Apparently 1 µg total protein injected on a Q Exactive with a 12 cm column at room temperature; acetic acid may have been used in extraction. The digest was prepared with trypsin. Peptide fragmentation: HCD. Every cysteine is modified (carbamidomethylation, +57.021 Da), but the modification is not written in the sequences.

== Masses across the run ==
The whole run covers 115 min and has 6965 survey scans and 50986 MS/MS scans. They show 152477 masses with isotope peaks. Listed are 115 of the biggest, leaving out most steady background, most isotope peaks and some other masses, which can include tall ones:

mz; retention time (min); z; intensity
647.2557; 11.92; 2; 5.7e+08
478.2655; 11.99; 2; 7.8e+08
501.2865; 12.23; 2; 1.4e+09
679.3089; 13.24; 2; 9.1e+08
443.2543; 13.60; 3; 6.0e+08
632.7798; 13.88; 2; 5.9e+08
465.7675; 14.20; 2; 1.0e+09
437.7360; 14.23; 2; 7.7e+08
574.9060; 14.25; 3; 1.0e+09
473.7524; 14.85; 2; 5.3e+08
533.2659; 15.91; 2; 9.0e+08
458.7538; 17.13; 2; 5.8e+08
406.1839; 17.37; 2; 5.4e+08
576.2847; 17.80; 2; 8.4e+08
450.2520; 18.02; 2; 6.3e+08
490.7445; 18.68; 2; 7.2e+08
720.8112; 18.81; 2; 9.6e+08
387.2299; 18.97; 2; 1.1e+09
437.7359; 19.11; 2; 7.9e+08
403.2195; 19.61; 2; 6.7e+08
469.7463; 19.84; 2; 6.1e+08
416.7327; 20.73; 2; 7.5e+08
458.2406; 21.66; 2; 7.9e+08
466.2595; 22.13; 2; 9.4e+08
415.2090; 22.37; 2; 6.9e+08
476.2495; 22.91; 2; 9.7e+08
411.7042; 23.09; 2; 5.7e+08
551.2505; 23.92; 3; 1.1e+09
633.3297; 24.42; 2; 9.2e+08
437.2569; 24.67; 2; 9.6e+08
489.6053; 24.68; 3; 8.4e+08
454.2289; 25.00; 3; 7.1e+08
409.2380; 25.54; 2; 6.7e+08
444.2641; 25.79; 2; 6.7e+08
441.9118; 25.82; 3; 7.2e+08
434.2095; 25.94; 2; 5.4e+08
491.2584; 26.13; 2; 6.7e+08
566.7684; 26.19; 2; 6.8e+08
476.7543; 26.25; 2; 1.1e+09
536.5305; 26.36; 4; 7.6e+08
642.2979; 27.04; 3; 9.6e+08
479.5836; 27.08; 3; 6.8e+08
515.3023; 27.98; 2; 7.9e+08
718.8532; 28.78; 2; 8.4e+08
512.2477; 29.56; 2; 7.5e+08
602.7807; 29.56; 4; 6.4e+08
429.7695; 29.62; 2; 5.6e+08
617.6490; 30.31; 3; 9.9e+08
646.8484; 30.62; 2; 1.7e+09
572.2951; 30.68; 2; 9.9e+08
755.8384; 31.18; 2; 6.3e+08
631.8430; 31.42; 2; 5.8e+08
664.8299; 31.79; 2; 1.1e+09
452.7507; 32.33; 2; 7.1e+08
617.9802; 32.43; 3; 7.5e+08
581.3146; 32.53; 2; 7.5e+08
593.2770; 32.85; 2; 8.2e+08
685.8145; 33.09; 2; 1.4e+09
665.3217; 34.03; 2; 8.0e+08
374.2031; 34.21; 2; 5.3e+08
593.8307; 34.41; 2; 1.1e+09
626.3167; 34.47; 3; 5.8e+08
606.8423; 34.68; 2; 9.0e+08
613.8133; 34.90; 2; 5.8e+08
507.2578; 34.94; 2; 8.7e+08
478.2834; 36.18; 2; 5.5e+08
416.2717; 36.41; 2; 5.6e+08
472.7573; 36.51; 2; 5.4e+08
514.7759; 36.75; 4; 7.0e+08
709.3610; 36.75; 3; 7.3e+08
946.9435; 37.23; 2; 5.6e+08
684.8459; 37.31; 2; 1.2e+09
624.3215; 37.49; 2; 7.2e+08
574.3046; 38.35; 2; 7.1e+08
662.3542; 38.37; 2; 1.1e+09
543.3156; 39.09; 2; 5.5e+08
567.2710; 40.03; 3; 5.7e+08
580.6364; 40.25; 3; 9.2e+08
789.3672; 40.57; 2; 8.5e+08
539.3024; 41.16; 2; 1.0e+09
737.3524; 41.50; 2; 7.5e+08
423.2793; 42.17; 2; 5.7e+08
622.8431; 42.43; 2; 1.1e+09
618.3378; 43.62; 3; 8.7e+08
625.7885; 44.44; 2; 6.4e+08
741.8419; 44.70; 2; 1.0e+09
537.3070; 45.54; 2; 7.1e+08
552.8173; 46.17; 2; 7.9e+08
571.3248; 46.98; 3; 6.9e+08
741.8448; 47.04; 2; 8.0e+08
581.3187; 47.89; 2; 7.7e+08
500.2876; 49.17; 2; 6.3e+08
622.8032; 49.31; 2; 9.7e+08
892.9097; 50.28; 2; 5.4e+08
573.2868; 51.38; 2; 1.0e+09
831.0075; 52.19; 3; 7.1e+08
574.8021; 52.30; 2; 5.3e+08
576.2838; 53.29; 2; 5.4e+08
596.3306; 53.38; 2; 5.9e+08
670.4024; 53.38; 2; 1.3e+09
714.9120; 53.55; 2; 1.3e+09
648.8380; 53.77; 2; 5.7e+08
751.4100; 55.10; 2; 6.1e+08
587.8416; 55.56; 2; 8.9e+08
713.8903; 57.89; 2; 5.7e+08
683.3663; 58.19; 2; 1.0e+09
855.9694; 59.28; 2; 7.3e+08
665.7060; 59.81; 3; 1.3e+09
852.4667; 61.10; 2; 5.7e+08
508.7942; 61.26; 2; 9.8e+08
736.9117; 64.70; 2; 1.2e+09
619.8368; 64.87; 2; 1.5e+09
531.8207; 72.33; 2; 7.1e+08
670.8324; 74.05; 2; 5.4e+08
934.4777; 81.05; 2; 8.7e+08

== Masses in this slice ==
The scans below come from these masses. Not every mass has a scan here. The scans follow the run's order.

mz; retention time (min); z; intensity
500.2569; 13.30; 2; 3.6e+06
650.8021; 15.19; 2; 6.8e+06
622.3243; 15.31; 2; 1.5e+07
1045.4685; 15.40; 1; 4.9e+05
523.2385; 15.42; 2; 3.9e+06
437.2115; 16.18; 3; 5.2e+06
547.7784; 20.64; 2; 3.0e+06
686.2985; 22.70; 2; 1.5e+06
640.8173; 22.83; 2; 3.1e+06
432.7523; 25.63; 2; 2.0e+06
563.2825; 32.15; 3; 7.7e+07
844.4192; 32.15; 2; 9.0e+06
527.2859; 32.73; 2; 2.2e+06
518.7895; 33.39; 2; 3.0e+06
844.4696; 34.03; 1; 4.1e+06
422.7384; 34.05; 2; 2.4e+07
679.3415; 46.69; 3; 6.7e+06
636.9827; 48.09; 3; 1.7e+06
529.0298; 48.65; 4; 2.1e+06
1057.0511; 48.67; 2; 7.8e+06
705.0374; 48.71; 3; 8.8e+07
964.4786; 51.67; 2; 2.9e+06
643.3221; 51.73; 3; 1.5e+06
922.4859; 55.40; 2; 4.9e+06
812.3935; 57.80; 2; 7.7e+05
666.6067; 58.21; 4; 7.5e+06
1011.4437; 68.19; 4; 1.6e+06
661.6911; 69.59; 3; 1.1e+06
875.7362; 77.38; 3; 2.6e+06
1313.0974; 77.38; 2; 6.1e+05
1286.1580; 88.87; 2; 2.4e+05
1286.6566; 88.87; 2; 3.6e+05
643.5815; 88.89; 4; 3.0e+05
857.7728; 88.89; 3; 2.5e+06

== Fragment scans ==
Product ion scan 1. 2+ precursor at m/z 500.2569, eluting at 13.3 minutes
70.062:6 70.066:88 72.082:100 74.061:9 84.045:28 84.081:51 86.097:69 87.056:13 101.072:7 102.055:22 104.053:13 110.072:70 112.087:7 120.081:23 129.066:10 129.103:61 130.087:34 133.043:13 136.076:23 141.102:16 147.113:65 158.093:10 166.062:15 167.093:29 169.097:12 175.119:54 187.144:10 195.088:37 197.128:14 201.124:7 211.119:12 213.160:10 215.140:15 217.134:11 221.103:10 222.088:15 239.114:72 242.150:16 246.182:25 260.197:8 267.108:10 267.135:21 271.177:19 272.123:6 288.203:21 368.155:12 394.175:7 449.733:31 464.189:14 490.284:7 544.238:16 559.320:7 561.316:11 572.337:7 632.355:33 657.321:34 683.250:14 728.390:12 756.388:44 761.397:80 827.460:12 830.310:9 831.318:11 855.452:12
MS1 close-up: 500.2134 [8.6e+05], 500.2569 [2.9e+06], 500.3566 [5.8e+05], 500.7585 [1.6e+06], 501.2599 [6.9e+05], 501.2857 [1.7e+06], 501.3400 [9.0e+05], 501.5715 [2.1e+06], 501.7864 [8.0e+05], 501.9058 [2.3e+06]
Best match: THEAAMALR
Estimated probability: 0.99
Ions assigned: 74.061 = a1+, 84.045 = E-H2O immonium, 86.097 = L/I immonium, 102.055 = E immonium, 104.053 = M immonium, 110.072 = H immonium, 112.087 = R-NH3 immonium, 158.093 = y1-NH3+, 175.119 = y1+, 211.119 = a2+, 221.103 = b2-H2O+, 239.114 = b2+, 271.177 = y2-NH3+, 272.123 = internal EAA, 288.203 = y2+, 368.155 = b3+, 449.733 = y8++, 490.284 = y4+, 561.316 = y5+, 632.355 = y6+, 761.397 = y7+

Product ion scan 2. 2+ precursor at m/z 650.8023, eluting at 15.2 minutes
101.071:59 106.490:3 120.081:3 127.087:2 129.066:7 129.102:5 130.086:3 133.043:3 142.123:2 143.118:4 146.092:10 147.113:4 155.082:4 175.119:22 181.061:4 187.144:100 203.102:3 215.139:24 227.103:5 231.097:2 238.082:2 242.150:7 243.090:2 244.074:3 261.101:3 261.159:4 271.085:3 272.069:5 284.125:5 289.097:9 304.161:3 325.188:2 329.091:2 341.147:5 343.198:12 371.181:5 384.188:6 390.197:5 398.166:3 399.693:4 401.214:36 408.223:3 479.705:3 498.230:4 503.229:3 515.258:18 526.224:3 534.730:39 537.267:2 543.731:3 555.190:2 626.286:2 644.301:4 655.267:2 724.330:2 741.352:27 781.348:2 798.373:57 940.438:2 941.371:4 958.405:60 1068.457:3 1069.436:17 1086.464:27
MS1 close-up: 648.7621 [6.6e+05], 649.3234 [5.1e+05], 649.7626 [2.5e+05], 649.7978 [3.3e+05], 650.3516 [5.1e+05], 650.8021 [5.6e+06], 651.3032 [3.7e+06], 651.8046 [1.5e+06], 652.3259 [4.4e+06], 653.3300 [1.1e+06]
Best match: TLQCGPENPER
Estimated probability: 0.99
Ions assigned: 101.071 = Q immonium, 127.087 = internal GP-CO, 133.043 = C(cam) immonium, 155.082 = internal GP, 175.119 = y1+, 187.144 = a2+, 215.139 = b2+, 227.103 = internal PE, 242.150 = internal LQ, 261.101 = internal QC-CO, 284.125 = internal GPE, 289.097 = internal QC, 304.161 = y2+, 325.188 = b3-H2O+, 341.147 = internal PEN, 343.198 = b3+, 371.181 = y6++, 384.188 = y3-NH3+, 398.166 = internal GPEN, 399.693 = y7++, 401.214 = y3+, 479.705 = y8++, 498.230 = y4-NH3+, 503.229 = b4+, 515.258 = y4+, 534.730 = y9-H2O++, 543.731 = y9++, 626.286 = y5-H2O+, 644.301 = y5+, 724.330 = y6-NH3+, 741.352 = y6+, 781.348 = y7-NH3+, 798.373 = y7+, 941.371 = y8-NH3+, 958.405 = y8+, 1068.457 = y9-H2O+, 1069.436 = y9-NH3+, 1086.464 = y9+

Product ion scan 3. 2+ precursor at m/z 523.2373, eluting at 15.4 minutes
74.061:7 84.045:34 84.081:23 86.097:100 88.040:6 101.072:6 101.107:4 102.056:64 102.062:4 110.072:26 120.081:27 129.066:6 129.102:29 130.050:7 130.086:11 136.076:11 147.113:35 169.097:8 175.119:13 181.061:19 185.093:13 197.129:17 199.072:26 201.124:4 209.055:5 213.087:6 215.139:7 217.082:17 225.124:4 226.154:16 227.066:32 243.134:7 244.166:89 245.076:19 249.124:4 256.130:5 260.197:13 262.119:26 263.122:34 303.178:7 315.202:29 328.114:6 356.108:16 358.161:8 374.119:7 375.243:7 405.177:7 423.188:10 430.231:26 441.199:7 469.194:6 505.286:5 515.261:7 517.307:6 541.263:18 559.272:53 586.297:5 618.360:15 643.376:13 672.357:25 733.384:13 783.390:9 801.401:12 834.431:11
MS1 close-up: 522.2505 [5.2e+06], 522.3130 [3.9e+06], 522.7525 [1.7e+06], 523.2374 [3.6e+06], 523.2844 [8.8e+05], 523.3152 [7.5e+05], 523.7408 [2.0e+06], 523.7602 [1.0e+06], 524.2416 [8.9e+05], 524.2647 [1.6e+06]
Best match: EDEIEDAPK
Estimated probability: 0.99
Ions assigned: 84.045 = E-H2O immonium, 84.081 = K-NH3 immonium, 86.097 = L/I immonium, 88.040 = D immonium, 101.107 = K immonium, 102.056 = a1+, 129.102 = y1-H2O+, 130.086 = y1-NH3+, 147.113 = y1+, 169.097 = internal AP, 215.139 = internal EI-CO, 217.082 = a2+, 225.124 = internal EI-H2O, 226.154 = y2-H2O+, 227.066 = b2-H2O+, 243.134 = internal EI, 244.166 = y2+, 245.076 = b2+, 315.202 = y3+, 356.108 = b3-H2O+, 358.161 = internal DEI, 374.119 = b3+, 430.231 = y4+, 469.194 = b4-H2O+, 541.263 = y5-H2O+, 559.272 = y5+, 672.357 = y6+, 783.390 = y7-H2O+, 801.401 = y7+

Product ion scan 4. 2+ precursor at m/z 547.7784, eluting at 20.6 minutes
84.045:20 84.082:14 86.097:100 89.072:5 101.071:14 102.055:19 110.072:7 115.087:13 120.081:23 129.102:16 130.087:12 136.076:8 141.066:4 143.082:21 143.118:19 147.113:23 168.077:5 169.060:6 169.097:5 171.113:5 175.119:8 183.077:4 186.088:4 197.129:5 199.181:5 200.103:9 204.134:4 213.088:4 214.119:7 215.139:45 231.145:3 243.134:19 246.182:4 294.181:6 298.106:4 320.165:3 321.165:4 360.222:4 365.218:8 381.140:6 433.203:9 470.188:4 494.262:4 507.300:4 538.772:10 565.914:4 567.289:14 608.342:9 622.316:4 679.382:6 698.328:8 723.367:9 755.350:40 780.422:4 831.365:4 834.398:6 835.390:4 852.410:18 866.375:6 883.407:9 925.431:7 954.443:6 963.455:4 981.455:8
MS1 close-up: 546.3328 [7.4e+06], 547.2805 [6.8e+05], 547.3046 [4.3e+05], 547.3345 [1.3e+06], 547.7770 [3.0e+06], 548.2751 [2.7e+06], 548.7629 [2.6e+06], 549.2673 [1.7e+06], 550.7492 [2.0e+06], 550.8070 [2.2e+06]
Best match: QGETATFNVK
Estimated probability: 0.99
Ions assigned: 84.045 = E-H2O immonium, 84.082 = K-NH3 immonium, 101.071 = a1+, 102.055 = E immonium, 120.081 = F immonium, 129.102 = y1-H2O+, 130.087 = y1-NH3+, 147.113 = y1+, 168.077 = b2-H2O+, 169.060 = b2-NH3+, 186.088 = b2+, 246.182 = y2+, 298.106 = b3-NH3+, 360.222 = y3+, 470.188 = b5-NH3+, 507.300 = y4+, 538.772 = precursor-H2O++, 608.342 = y5+, 679.382 = y6+, 780.422 = y7+, 831.365 = b8-H2O+

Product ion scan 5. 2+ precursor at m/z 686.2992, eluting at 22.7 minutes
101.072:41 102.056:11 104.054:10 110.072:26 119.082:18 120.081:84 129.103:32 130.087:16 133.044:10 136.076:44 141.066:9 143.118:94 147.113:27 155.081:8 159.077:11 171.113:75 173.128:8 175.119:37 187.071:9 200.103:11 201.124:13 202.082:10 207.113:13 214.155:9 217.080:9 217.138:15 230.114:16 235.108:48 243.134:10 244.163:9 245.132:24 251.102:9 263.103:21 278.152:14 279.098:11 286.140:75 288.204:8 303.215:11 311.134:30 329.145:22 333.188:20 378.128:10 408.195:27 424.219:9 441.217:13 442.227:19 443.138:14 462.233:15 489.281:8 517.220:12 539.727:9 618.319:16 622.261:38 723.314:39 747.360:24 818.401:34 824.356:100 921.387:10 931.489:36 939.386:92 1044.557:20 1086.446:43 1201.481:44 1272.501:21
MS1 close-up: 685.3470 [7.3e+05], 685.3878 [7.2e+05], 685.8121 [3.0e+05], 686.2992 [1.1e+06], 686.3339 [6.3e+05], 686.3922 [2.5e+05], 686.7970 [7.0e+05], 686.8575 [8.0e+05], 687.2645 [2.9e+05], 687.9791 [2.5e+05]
Best match: VADFDTTCESAR
Estimated probability: 0.99
Ions assigned: 102.056 = E immonium, 120.081 = F immonium, 133.044 = C(cam) immonium, 141.066 = internal SA-H2O, 143.118 = a2+, 159.077 = internal SA, 171.113 = b2+, 175.119 = y1+, 187.071 = internal AD, 217.080 = internal DT, 235.108 = internal DF-CO, 263.103 = internal DF, 286.140 = b3+, 333.188 = y3+, 378.128 = internal DFD, 462.233 = y4+, 622.261 = y5+, 723.314 = y6+, 824.356 = y7+, 939.386 = y8+, 1086.446 = y9+, 1201.481 = y10+
Likely co-fragmented peptide: EAQLLAEEADRK/2 at m/z 686.86, with 147.113 = y1+, 303.215 = y2+, 329.145 = b3+, 442.227 = b4+, 489.281 = y4+, 618.319 = y5+, 747.360 = y6+, 818.401 = y7+, 931.489 = y8+

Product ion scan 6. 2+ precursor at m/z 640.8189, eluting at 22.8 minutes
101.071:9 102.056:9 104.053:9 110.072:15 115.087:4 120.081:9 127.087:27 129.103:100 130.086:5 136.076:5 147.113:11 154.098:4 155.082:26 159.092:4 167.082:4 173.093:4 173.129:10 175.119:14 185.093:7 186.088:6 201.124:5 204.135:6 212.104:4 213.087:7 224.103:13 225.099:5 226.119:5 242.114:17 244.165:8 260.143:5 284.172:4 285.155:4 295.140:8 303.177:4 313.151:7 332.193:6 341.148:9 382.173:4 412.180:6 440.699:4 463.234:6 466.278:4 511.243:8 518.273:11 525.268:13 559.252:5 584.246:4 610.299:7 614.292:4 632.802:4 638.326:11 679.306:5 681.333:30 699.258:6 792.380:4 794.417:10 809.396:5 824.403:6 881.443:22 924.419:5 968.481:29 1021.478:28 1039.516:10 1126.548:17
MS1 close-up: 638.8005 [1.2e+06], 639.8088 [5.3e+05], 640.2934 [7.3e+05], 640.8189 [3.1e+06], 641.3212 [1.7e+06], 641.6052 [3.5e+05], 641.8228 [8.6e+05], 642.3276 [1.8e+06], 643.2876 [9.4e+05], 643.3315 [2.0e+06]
Best match: GPSASSLYSQGAR
Estimated probability: 0.99
Ions assigned: 101.071 = Q immonium, 127.087 = a2+, 136.076 = Y immonium, 155.082 = b2+, 175.119 = y1+, 224.103 = b3-H2O+, 242.114 = b3+, 285.155 = a4+, 295.140 = b4-H2O+, 303.177 = y3+, 313.151 = b4+, 382.173 = b5-H2O+, 518.273 = y5+, 681.333 = y6+, 794.417 = y7+, 881.443 = y8+, 968.481 = y9+, 1039.516 = y10+, 1126.548 = y11+

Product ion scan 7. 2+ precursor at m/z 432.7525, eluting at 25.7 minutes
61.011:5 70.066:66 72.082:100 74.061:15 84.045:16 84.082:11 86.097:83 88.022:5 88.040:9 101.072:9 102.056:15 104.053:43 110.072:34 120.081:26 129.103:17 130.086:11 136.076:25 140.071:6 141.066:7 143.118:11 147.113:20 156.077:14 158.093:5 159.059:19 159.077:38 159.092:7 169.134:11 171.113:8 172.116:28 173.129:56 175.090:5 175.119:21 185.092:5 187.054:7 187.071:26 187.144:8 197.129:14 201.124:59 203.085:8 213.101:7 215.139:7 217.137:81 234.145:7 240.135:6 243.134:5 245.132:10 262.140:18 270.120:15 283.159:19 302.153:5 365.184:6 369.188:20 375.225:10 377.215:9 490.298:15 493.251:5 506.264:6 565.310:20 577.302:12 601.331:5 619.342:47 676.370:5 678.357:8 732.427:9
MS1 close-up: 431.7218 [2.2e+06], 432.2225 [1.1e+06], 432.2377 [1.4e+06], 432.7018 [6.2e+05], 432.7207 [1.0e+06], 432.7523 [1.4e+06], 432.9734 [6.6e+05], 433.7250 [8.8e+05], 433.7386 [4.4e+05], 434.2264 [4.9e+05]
Best match: TVVPVVGGH
Estimated probability: 0.99
Ions assigned: 70.066 = P immonium, 72.082 = V immonium, 74.061 = a1+, 110.072 = H immonium, 156.077 = y1+, 173.129 = a2+, 201.124 = b2+, 213.101 = y2+, 270.120 = y3+, 283.159 = y6++, 369.188 = y4+, 565.310 = y6+

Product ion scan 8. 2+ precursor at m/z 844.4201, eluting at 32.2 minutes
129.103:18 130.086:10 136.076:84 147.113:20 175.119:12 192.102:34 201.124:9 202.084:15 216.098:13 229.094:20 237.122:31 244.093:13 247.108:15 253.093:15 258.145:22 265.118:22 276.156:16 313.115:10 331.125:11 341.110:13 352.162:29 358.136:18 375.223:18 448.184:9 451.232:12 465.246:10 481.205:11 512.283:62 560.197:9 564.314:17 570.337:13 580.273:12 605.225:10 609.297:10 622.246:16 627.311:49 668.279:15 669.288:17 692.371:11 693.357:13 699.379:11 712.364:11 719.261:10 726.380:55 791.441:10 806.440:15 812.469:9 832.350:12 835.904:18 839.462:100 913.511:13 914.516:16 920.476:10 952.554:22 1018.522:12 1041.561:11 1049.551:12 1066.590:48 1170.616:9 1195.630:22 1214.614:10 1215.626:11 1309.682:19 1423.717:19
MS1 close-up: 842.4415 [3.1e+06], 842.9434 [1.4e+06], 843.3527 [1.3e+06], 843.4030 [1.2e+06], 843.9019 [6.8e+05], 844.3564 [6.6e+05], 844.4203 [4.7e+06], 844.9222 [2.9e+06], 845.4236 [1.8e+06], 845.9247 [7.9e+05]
Best match: YTNNENILVDHVEK
Estimated probability: 0.99
Ions assigned: 129.103 = y1-H2O+, 130.086 = y1-NH3+, 136.076 = Y immonium, 147.113 = y1+, 216.098 = internal TN, 229.094 = internal NN, 237.122 = a2+, 244.093 = internal NE, 247.108 = b2-H2O+, 253.093 = internal DH, 258.145 = y2-H2O+, 265.118 = b2+, 276.156 = y2+, 352.162 = internal VDH, 358.136 = internal NNE, 375.223 = y3+, 451.232 = internal VDHV, 465.246 = internal LVDH, 481.205 = internal DHVE, 512.283 = y4+, 605.225 = b5-NH3+, 609.297 = y5-H2O+, 622.246 = b5+, 627.311 = y5+, 712.364 = y12++, 719.261 = b6-NH3+, 726.380 = y6+, 832.350 = b7-NH3+, 835.904 = precursor-NH3++, 839.462 = y7+, 952.554 = y8+, 1066.590 = y9+, 1195.630 = y10+, 1309.682 = y11+, 1423.717 = y12+

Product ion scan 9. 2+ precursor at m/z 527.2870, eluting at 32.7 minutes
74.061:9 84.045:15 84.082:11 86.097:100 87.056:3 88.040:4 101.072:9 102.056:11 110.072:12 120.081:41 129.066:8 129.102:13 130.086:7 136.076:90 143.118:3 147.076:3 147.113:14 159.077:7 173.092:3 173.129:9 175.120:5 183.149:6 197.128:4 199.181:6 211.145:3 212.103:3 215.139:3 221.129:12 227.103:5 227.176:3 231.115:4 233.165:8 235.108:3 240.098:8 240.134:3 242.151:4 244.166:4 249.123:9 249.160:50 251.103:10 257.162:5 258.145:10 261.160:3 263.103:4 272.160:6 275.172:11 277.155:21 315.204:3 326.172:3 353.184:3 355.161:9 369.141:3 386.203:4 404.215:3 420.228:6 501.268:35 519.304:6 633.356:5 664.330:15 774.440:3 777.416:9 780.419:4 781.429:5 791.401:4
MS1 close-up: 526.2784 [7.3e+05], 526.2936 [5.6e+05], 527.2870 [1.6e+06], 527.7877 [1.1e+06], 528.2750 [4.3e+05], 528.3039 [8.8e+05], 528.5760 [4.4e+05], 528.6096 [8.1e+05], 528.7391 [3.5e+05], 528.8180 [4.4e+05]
Best match: YLIYPEQK
Estimated probability: 0.99
Ions assigned: 84.045 = E-H2O immonium, 84.082 = K-NH3 immonium, 86.097 = L/I immonium, 101.072 = Q immonium, 102.056 = E immonium, 129.102 = y1-H2O+, 130.086 = y1-NH3+, 136.076 = Y immonium, 147.113 = y1+, 199.181 = internal LI-CO, 227.103 = internal PE, 227.176 = internal LI, 249.160 = a2+, 257.162 = y2-H2O+, 258.145 = y2-NH3+, 275.172 = y2+, 277.155 = b2+, 355.161 = internal PEQ, 386.203 = y3-H2O+, 404.215 = y3+, 501.268 = y4+, 664.330 = y5+, 777.416 = y6+

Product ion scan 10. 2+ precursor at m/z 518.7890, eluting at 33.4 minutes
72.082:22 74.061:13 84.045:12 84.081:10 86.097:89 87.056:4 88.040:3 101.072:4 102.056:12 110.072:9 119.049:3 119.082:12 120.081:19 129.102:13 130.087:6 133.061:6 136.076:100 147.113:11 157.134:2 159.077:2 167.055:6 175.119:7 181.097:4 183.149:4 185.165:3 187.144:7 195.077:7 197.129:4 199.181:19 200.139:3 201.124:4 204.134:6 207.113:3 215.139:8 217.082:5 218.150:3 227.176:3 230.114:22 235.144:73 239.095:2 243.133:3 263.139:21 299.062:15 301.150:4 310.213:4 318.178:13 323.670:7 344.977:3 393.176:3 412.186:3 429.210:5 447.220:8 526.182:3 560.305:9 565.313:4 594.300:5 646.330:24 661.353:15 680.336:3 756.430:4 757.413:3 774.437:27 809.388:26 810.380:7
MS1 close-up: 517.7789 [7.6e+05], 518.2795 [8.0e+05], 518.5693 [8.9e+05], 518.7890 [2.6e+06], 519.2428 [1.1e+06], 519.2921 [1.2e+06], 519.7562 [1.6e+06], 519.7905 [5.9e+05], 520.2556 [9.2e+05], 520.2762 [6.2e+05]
Best match: YVLTLENGK
Estimated probability: 0.99
Ions assigned: 72.082 = V immonium, 74.061 = T immonium, 84.045 = E-H2O immonium, 84.081 = K-NH3 immonium, 86.097 = L/I immonium, 87.056 = N immonium, 102.056 = E immonium, 129.102 = y1-H2O+, 130.087 = y1-NH3+, 136.076 = Y immonium, 147.113 = y1+, 187.144 = internal LT-CO, 197.129 = internal LT-H2O, 204.134 = y2+, 215.139 = internal LT, 235.144 = a2+, 243.133 = internal LE, 263.139 = b2+, 301.150 = y3-NH3+, 318.178 = y3+, 429.210 = y4-H2O+, 447.220 = y4+, 560.305 = y5+, 661.353 = y6+, 756.430 = y7-H2O+, 757.413 = y7-NH3+, 774.437 = y7+

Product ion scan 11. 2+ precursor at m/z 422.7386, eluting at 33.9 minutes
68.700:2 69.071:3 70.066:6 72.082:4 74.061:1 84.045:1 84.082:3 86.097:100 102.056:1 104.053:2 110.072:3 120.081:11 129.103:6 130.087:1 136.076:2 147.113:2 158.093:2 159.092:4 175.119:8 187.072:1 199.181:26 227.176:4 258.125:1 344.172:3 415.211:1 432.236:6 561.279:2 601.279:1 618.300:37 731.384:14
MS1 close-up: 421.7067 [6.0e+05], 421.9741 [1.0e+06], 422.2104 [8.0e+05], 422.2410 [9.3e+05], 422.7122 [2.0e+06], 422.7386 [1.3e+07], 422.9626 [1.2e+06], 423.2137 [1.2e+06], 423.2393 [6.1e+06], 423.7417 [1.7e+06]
Best match: ILGEAWR
Estimated probability: 0.99
Ions assigned: 84.045 = E-H2O immonium, 86.097 = L/I immonium, 102.056 = E immonium, 158.093 = y1-NH3+, 159.092 = W immonium, 175.119 = y1+, 187.072 = internal GE, 199.181 = a2+, 227.176 = b2+, 258.125 = internal AW, 344.172 = y2-NH3+, 415.211 = y3-NH3+, 432.236 = y3+, 561.279 = y4+, 601.279 = y5-NH3+, 618.300 = y5+, 731.384 = y6+

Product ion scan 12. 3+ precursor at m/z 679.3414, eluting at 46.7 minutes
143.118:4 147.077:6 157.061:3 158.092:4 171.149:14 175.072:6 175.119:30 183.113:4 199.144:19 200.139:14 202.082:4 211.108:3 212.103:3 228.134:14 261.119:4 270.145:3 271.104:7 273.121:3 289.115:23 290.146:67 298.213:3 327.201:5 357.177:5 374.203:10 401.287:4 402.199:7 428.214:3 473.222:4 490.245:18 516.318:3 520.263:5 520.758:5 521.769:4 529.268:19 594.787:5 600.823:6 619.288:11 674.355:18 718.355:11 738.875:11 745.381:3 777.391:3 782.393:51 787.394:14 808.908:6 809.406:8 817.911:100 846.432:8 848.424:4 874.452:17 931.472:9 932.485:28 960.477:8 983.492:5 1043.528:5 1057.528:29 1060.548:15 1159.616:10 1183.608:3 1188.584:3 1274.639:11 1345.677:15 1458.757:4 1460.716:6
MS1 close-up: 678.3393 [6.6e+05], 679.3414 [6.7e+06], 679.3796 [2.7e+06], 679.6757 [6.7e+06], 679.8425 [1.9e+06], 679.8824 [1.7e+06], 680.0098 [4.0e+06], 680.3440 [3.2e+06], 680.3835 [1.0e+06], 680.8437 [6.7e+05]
Best match: SSNIASEFSIGRPATIDDR
Estimated probability: 0.99
Ions assigned: 147.077 = a2+, 157.061 = b2-H2O+, 158.092 = y1-NH3+, 175.072 = b2+, 175.119 = y1+, 200.139 = internal NI-CO, 202.082 = internal SN, 228.134 = internal NI, 261.119 = a3+, 270.145 = internal PAT, 271.104 = b3-H2O+, 273.121 = y2-NH3+, 289.115 = b3+, 290.146 = y2+, 374.203 = a4+, 402.199 = b4+, 600.823 = y11++, 674.355 = y12++, 738.875 = y13++, 782.393 = y14++, 787.394 = y7+, 808.908 = y15-H2O++, 809.406 = y15-H2O++ 13C, 817.911 = y15++, 874.452 = y16++, 931.472 = y17++, 983.492 = y9-NH3+, 1183.608 = y11-NH3+
Likely co-fragmented peptide: VVVQLTVEPMSR/2 at m/z 679.38, with 199.144 = b2+, 298.213 = b3+, 490.245 = y4+, 619.288 = y5+, 718.355 = y6+, 932.485 = y8+, 1060.548 = y9+, 1159.616 = y10+

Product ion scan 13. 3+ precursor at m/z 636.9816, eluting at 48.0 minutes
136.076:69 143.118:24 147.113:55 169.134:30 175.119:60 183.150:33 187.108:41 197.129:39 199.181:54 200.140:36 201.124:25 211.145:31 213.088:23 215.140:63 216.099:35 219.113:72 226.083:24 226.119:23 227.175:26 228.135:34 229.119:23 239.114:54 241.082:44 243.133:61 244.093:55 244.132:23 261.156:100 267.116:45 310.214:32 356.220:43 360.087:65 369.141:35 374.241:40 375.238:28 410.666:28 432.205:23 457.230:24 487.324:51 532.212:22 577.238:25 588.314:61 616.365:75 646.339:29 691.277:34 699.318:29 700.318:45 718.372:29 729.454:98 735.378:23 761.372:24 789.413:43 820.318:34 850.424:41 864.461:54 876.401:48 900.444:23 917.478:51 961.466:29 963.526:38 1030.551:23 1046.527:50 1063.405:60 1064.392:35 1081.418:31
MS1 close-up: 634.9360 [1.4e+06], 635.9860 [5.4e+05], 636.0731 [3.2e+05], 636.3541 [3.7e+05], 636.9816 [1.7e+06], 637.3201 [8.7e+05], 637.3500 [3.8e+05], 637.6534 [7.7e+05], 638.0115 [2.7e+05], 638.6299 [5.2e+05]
Best match: EEQAHNEQDVLELINK
Estimated probability: 0.90
Ions assigned: 147.113 = y1+, 241.082 = b2-H2O+, 244.132 = y2-NH3+, 261.156 = y2+, 356.220 = y6-H2O++, 369.141 = b3-H2O+, 374.241 = y3+, 410.666 = b7-H2O++, 457.230 = internal DVLE, 487.324 = y4+, 532.212 = b9-H2O++, 577.238 = b5-H2O+, 616.365 = y5+, 691.277 = b6-H2O+, 729.454 = y6+, 820.318 = b7-H2O+, 1063.405 = b9-H2O+, 1064.392 = b9-NH3+, 1081.418 = b9+

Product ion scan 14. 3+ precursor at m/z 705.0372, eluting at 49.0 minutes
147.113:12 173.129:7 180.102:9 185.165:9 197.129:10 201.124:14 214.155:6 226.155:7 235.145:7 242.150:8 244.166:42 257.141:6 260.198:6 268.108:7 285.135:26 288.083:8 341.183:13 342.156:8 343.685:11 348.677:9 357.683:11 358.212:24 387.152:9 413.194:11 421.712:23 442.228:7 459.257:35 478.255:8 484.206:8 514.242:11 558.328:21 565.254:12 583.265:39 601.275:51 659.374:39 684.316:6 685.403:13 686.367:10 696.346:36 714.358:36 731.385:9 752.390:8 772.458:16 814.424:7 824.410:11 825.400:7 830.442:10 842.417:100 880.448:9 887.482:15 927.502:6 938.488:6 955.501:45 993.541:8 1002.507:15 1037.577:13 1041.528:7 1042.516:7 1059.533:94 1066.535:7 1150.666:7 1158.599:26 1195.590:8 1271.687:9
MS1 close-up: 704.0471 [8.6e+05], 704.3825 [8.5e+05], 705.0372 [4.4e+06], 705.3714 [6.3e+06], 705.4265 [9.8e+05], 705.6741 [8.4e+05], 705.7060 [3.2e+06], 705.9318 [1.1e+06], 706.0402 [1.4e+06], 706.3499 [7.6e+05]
Best match: FHGATSIQLVGDDLTVTNPK
Estimated probability: 0.99
Ions assigned: 147.113 = y1+, 173.129 = internal SI-CO, 201.124 = internal SI, 214.155 = internal IQ-CO, 226.155 = y2-H2O+, 242.150 = internal IQ, 244.166 = y2+, 257.141 = a2+, 285.135 = b2+, 288.083 = internal GDD, 341.183 = y3-NH3+, 342.156 = b3+, 348.677 = b7-H2O++, 357.683 = b7++, 358.212 = y3+, 387.152 = internal VGDD, 413.194 = b4+, 421.712 = b8++, 442.228 = y4-NH3+, 459.257 = y4+, 478.255 = b9++, 514.242 = b5+, 558.328 = y5+, 583.265 = b6-H2O+, 601.275 = b6+, 659.374 = y6+, 686.367 = a7+, 696.346 = b7-H2O+, 714.358 = b7+, 772.458 = y7+, 814.424 = a8+, 824.410 = b8-H2O+, 842.417 = b8+, 887.482 = y8+, 927.502 = a9+, 955.501 = b9+, 1002.507 = y9+, 1041.528 = y10-H2O+, 1042.516 = y10-NH3+, 1059.533 = y10+, 1158.599 = y11+, 1271.687 = y12+

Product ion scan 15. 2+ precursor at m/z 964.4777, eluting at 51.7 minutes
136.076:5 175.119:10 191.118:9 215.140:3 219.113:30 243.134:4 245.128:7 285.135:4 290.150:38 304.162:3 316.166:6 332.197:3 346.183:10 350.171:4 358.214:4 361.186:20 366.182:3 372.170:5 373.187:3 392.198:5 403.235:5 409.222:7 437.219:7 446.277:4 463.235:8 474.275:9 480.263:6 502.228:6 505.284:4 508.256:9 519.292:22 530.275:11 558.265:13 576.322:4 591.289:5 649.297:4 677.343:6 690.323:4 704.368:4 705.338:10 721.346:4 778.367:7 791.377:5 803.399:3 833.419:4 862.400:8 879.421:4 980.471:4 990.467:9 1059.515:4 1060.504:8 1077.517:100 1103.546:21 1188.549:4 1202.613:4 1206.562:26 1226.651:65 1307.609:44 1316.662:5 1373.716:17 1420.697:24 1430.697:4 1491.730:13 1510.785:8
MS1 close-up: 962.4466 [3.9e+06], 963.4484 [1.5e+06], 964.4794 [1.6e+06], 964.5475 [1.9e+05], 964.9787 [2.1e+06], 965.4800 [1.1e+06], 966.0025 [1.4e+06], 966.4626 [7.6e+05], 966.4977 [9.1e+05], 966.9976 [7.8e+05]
Best match: FAAFALTEPTTGSDASSVR
Estimated probability: 0.99
Ions assigned: 175.119 = y1+, 191.118 = a2+, 215.140 = internal LT, 219.113 = b2+, 290.150 = b3+, 332.197 = internal FAL, 361.186 = internal AAFA, 403.235 = internal AFAL, 409.222 = a4+, 437.219 = b4+, 480.263 = a5+, 508.256 = b5+, 519.292 = y5+, 721.346 = y7+, 778.367 = y8+, 833.419 = b8-H2O+, 879.421 = y9+, 980.471 = y10+, 1059.515 = y11-H2O+, 1077.517 = y11+, 1188.549 = y12-H2O+, 1206.562 = y12+, 1307.609 = y13+, 1420.697 = y14+, 1491.730 = y15+

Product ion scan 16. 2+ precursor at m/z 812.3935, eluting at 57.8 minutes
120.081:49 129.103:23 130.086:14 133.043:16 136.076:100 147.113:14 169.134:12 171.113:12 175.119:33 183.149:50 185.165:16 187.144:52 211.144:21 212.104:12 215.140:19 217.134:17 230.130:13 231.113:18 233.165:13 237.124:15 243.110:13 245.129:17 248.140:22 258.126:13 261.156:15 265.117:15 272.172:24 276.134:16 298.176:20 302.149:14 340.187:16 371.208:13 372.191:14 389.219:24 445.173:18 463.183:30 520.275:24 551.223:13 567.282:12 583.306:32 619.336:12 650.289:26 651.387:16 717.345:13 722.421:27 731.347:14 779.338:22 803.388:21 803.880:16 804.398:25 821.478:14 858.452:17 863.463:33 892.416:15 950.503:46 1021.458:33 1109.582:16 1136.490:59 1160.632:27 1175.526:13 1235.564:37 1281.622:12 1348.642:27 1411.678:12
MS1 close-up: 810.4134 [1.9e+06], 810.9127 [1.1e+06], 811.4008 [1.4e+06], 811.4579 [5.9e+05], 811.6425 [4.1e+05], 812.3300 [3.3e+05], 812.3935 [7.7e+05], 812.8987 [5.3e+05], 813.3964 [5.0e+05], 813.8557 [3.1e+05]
Best match: QFLVDELEVCSER
Estimated probability: 0.99
Ions assigned: 120.081 = F immonium, 133.043 = C(cam) immonium, 175.119 = y1+, 248.140 = a2+, 258.126 = b2-H2O+, 276.134 = b2+, 371.208 = b3-H2O+, 372.191 = b3-NH3+, 389.219 = b3+, 551.223 = y4+, 650.289 = y5+, 779.338 = y6+, 803.388 = precursor-H2O++, 803.880 = precursor-NH3++, 892.416 = y7+, 1021.458 = y8+, 1136.490 = y9+, 1235.564 = y10+, 1348.642 = y11+

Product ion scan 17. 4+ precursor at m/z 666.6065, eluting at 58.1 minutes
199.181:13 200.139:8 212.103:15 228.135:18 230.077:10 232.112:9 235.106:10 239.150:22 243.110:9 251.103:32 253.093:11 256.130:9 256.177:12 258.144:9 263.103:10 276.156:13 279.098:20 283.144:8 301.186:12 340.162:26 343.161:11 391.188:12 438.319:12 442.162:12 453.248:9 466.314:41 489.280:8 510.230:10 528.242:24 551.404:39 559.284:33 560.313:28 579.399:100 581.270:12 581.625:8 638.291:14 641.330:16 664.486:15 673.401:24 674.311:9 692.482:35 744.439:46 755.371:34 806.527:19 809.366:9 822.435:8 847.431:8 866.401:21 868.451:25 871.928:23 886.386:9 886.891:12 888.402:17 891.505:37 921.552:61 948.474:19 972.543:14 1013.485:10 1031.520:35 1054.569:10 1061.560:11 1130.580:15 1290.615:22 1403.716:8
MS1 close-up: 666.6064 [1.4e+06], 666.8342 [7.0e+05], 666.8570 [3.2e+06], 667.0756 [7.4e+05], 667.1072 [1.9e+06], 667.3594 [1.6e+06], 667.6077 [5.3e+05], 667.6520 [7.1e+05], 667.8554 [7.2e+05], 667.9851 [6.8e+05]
Best match: VRPIIINDPNQLCVYINLHDEK
Estimated probability: 0.99
Ions assigned: 200.139 = internal IN-CO, 212.103 = internal PN, 228.135 = internal IN, 230.077 = internal ND, 239.150 = b2-NH3+, 243.110 = internal NQ, 253.093 = internal HD, 256.177 = b2+, 258.144 = y2-H2O+, 276.156 = y2+, 340.162 = internal PNQ, 343.161 = internal IND, 391.188 = y3+, 438.319 = a4+, 453.248 = internal PNQL, 466.314 = b4+, 510.230 = y4-H2O+, 528.242 = y4+, 551.404 = a5+, 579.399 = b5+, 581.625 = y14+++, 641.330 = y5+, 664.486 = a6+, 692.482 = b6+, 755.371 = y6+, 806.527 = b7+, 868.451 = y7+, 871.928 = y14++, 921.552 = b8+, 1031.520 = y8+, 1130.580 = y9+, 1290.615 = y10+, 1403.716 = y11+

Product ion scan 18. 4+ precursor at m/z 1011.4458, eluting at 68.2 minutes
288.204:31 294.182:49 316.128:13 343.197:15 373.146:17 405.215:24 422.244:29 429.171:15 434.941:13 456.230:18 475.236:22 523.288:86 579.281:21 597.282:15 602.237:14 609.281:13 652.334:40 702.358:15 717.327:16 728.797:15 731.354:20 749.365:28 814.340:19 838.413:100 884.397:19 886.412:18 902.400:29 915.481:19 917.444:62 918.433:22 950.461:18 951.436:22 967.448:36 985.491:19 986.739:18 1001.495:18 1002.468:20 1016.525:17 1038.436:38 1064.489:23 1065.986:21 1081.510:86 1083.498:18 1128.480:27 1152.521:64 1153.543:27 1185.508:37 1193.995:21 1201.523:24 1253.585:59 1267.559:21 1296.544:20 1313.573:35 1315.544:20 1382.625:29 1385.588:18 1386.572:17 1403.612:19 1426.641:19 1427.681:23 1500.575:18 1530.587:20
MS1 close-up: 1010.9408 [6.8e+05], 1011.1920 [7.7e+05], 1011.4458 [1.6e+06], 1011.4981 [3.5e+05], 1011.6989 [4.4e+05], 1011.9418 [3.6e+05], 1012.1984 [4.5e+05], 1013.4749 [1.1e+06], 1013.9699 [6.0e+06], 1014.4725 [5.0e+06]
Best match: ALGTMDQNAVSSEWDDHTGISADEQETANEWETQFK picked at isotope +2
Estimated probability: 0.90
Ions assigned: 294.182 = y2+, 316.128 = internal EW, 343.197 = b4+, 405.215 = y3-NH3+, 422.244 = y3+, 456.230 = b5-H2O+, 523.288 = y4+, 652.334 = y5+, 717.327 = b7+, 814.340 = b8-NH3+, 838.413 = y6+, 884.397 = b9-H2O+, 902.400 = b9+, 967.448 = y7+, 1064.489 = y8-NH3+, 1081.510 = y8+, 1083.498 = y19-H2O++, 1152.521 = y9+, 1201.523 = b23++, 1253.585 = y10+, 1382.625 = y11+, 1385.588 = b26-H2O++

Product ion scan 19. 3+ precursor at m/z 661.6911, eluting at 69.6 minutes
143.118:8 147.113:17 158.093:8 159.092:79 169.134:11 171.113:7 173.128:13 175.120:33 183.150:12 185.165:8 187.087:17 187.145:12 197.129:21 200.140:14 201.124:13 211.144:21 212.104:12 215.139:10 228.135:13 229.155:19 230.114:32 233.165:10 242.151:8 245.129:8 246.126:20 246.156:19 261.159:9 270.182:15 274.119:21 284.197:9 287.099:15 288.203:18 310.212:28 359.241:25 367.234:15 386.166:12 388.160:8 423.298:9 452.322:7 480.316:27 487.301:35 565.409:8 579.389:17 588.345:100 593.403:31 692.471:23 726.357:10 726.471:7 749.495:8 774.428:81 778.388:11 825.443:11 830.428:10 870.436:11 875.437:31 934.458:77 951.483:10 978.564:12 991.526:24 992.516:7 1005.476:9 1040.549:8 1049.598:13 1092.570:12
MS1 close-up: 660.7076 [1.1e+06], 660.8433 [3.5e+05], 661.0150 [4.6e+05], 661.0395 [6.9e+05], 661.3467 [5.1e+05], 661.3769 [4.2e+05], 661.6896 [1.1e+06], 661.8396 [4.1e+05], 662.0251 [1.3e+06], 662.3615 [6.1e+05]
Best match: LPVIGIVGNDACWTQIAR
Estimated probability: 0.99
Ions assigned: 143.118 = internal IG-CO, 158.093 = y1-NH3+, 159.092 = W immonium, 169.134 = internal PV-CO, 171.113 = internal IG, 175.120 = y1+, 183.150 = a2+, 197.129 = internal PV, 211.144 = b2+, 212.104 = internal TQ-H2O, 230.114 = internal TQ, 242.151 = internal QI, 246.156 = y2+, 270.182 = internal VIG, 284.197 = internal IGI, 287.099 = internal GND, 310.212 = b3+, 359.241 = y3+, 367.234 = internal PVIG, 386.166 = internal VGND, 423.298 = b4+, 452.322 = a5+, 480.316 = b5+, 487.301 = y4+, 565.409 = a6+, 579.389 = internal PVIGIV, 588.345 = y5+, 593.403 = b6+, 692.471 = b7+, 749.495 = b8+, 774.428 = y6+, 934.458 = y7+, 978.564 = b10+, 1049.598 = b11+

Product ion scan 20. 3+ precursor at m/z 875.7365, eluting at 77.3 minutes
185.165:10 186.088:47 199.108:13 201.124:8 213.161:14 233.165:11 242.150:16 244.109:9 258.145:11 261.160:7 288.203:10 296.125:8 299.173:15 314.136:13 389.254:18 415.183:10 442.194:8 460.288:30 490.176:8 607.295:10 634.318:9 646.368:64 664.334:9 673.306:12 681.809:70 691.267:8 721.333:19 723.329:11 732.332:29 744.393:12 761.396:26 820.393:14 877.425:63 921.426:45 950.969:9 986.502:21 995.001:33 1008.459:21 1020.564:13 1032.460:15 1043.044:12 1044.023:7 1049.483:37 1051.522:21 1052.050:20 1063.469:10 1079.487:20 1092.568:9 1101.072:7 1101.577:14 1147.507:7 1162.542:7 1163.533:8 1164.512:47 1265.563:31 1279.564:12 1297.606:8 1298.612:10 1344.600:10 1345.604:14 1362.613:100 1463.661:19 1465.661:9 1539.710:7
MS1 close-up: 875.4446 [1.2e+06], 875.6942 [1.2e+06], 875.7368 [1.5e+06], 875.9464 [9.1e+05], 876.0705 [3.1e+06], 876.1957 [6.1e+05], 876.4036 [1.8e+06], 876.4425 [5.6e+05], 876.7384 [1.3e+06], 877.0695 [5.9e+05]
Best match: GQLQFDMWGVTPTDQCDWATLR
Estimated probability: 0.99
Ions assigned: 186.088 = b2+, 199.108 = internal TP, 201.124 = internal VT, 242.150 = internal QL, 244.109 = internal WG, 258.145 = internal GVT, 288.203 = y2+, 296.125 = internal PTD-H2O, 299.173 = b3+, 314.136 = internal PTD, 389.254 = y3+, 415.183 = internal TPTD, 442.194 = internal PTDQ, 460.288 = y4+, 490.176 = internal DMWG, 646.368 = y5+, 681.809 = y11++, 723.329 = y12-H2O++, 732.332 = y12++, 761.396 = y6+, 921.426 = y7+, 1032.460 = y8-NH3+, 1049.483 = y8+, 1063.469 = b9+, 1162.542 = b10+, 1164.512 = y9+, 1265.563 = y10+, 1344.600 = y11-H2O+, 1345.604 = y11-H2O+ 13C, 1362.613 = y11+, 1463.661 = y12+
Likely co-fragmented peptide: QGGLVQLPDRPHEQTNFAIVFAAMGVNMETAR/4 at m/z 875.19, with 721.333 = y6+, 877.425 = y8+, 1008.459 = y9+, 1297.606 = y12+

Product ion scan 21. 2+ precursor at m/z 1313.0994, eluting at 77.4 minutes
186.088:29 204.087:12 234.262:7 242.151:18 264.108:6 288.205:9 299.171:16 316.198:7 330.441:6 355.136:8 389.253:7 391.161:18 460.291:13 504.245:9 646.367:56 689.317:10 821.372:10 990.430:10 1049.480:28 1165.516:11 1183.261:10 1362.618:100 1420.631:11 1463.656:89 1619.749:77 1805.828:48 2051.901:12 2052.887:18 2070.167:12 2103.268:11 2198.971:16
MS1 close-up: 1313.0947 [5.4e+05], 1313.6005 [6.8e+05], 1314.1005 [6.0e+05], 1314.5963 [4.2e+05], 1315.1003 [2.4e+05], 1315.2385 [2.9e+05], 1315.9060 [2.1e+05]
The same neutral mass as scan 20, in a different charge state and at about the same time. Shared peaks include scan 20's b3+, y2+, y3+, y4+, y5+, y8+, y11+ and y12+.
Best match: GQLQFDMWGVTPTDQCDWATLR
Estimated probability: 0.99
Ions assigned: 186.088 = b2+, 242.151 = internal QL, 288.205 = y2+, 299.171 = b3+, 389.253 = y3+, 391.161 = internal QFD, 460.291 = y4+, 504.245 = internal LQFD, 646.367 = y5+, 689.317 = b6+, 1049.480 = y8+, 1362.618 = y11+, 1463.656 = y12+, 1619.749 = y14+, 1805.828 = y15+, 2051.901 = y17+, 2052.887 = y17+ 13C, 2198.971 = y18+

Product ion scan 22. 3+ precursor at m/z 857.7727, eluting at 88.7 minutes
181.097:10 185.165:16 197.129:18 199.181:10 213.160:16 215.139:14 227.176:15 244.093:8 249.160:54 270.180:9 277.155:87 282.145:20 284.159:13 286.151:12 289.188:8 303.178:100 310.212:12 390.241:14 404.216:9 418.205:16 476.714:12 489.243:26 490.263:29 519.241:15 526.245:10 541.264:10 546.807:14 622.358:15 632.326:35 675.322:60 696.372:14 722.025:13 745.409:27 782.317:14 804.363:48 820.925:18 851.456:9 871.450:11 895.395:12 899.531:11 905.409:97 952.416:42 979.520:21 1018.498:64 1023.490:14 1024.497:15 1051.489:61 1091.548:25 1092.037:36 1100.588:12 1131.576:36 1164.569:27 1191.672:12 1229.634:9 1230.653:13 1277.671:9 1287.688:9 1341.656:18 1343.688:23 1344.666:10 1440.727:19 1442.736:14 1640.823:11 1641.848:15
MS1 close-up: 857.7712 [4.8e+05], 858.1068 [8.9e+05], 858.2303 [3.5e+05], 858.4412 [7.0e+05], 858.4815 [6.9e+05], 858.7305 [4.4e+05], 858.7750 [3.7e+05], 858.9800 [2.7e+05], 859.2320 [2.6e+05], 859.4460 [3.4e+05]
Best match: LYIPPSPEGGCLGVLLTEWADQR
Estimated probability: 0.99
Ions assigned: 185.165 = internal VL-CO, 197.129 = internal LT-H2O, 199.181 = internal LL-CO, 213.160 = internal VL, 215.139 = internal LT, 227.176 = internal LL, 244.093 = internal DQ, 249.160 = a2+, 270.180 = internal LGV, 277.155 = b2+, 282.145 = internal PPS, 286.151 = y2-NH3+, 303.178 = y2+, 390.241 = b3+, 418.205 = y3+, 489.243 = y4+, 675.322 = y5+, 804.363 = y6+, 905.409 = y7+, 1018.498 = y8+, 1091.548 = y20++, 1131.576 = y9+, 1230.653 = y10+, 1287.688 = y11+, 1341.656 = b13+, 1440.727 = b14+

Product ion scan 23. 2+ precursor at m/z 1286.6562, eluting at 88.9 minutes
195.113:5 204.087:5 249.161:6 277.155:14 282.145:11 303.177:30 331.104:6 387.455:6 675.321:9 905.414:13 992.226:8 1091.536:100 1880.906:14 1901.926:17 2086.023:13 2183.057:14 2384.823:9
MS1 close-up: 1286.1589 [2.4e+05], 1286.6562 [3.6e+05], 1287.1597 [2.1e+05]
Best match: LYIPPSPEGGCLGVLLTEWADQR picked at isotope +1
Estimated probability: 0.60
Ions assigned: 195.113 = internal PP, 249.161 = a2+, 277.155 = b2+, 282.145 = internal PPS, 303.177 = y2+, 675.321 = y5+, 905.414 = y7+, 1091.536 = y20++

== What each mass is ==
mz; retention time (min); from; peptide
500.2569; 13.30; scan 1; THEAAMALR
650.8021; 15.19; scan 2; TLQCGPENPER
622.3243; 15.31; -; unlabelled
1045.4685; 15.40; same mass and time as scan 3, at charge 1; EDEIEDAPK
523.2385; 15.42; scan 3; EDEIEDAPK
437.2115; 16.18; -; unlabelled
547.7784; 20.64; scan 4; QGETATFNVK
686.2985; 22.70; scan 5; VADFDTTCESAR
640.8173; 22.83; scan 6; GPSASSLYSQGAR
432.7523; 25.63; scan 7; TVVPVVGGH
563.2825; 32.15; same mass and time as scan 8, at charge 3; YTNNENILVDHVEK
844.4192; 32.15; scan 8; YTNNENILVDHVEK
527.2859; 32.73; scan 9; YLIYPEQK
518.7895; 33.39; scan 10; YVLTLENGK
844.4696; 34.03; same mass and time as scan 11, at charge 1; ILGEAWR
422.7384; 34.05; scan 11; ILGEAWR
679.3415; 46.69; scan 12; SSNIASEFSIGRPATIDDR
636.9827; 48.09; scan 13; EEQAHNEQDVLELINK
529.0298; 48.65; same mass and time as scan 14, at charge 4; FHGATSIQLVGDDLTVTNPK
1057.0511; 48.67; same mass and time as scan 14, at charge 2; FHGATSIQLVGDDLTVTNPK
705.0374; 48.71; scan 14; FHGATSIQLVGDDLTVTNPK
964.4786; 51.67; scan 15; FAAFALTEPTTGSDASSVR
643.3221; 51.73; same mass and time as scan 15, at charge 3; FAAFALTEPTTGSDASSVR
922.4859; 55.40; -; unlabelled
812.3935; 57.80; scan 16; QFLVDELEVCSER
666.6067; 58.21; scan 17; VRPIIINDPNQLCVYINLHDEK
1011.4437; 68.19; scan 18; ALGTMDQNAVSSEWDDHTGISADEQETANEWETQFK picked at isotope +2
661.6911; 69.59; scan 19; LPVIGIVGNDACWTQIAR
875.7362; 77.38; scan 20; GQLQFDMWGVTPTDQCDWATLR
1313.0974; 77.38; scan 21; GQLQFDMWGVTPTDQCDWATLR
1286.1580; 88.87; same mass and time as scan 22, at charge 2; LYIPPSPEGGCLGVLLTEWADQR
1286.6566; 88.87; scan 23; LYIPPSPEGGCLGVLLTEWADQR picked at isotope +1 (uncertain)
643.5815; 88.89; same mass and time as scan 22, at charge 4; LYIPPSPEGGCLGVLLTEWADQR
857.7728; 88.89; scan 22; LYIPPSPEGGCLGVLLTEWADQR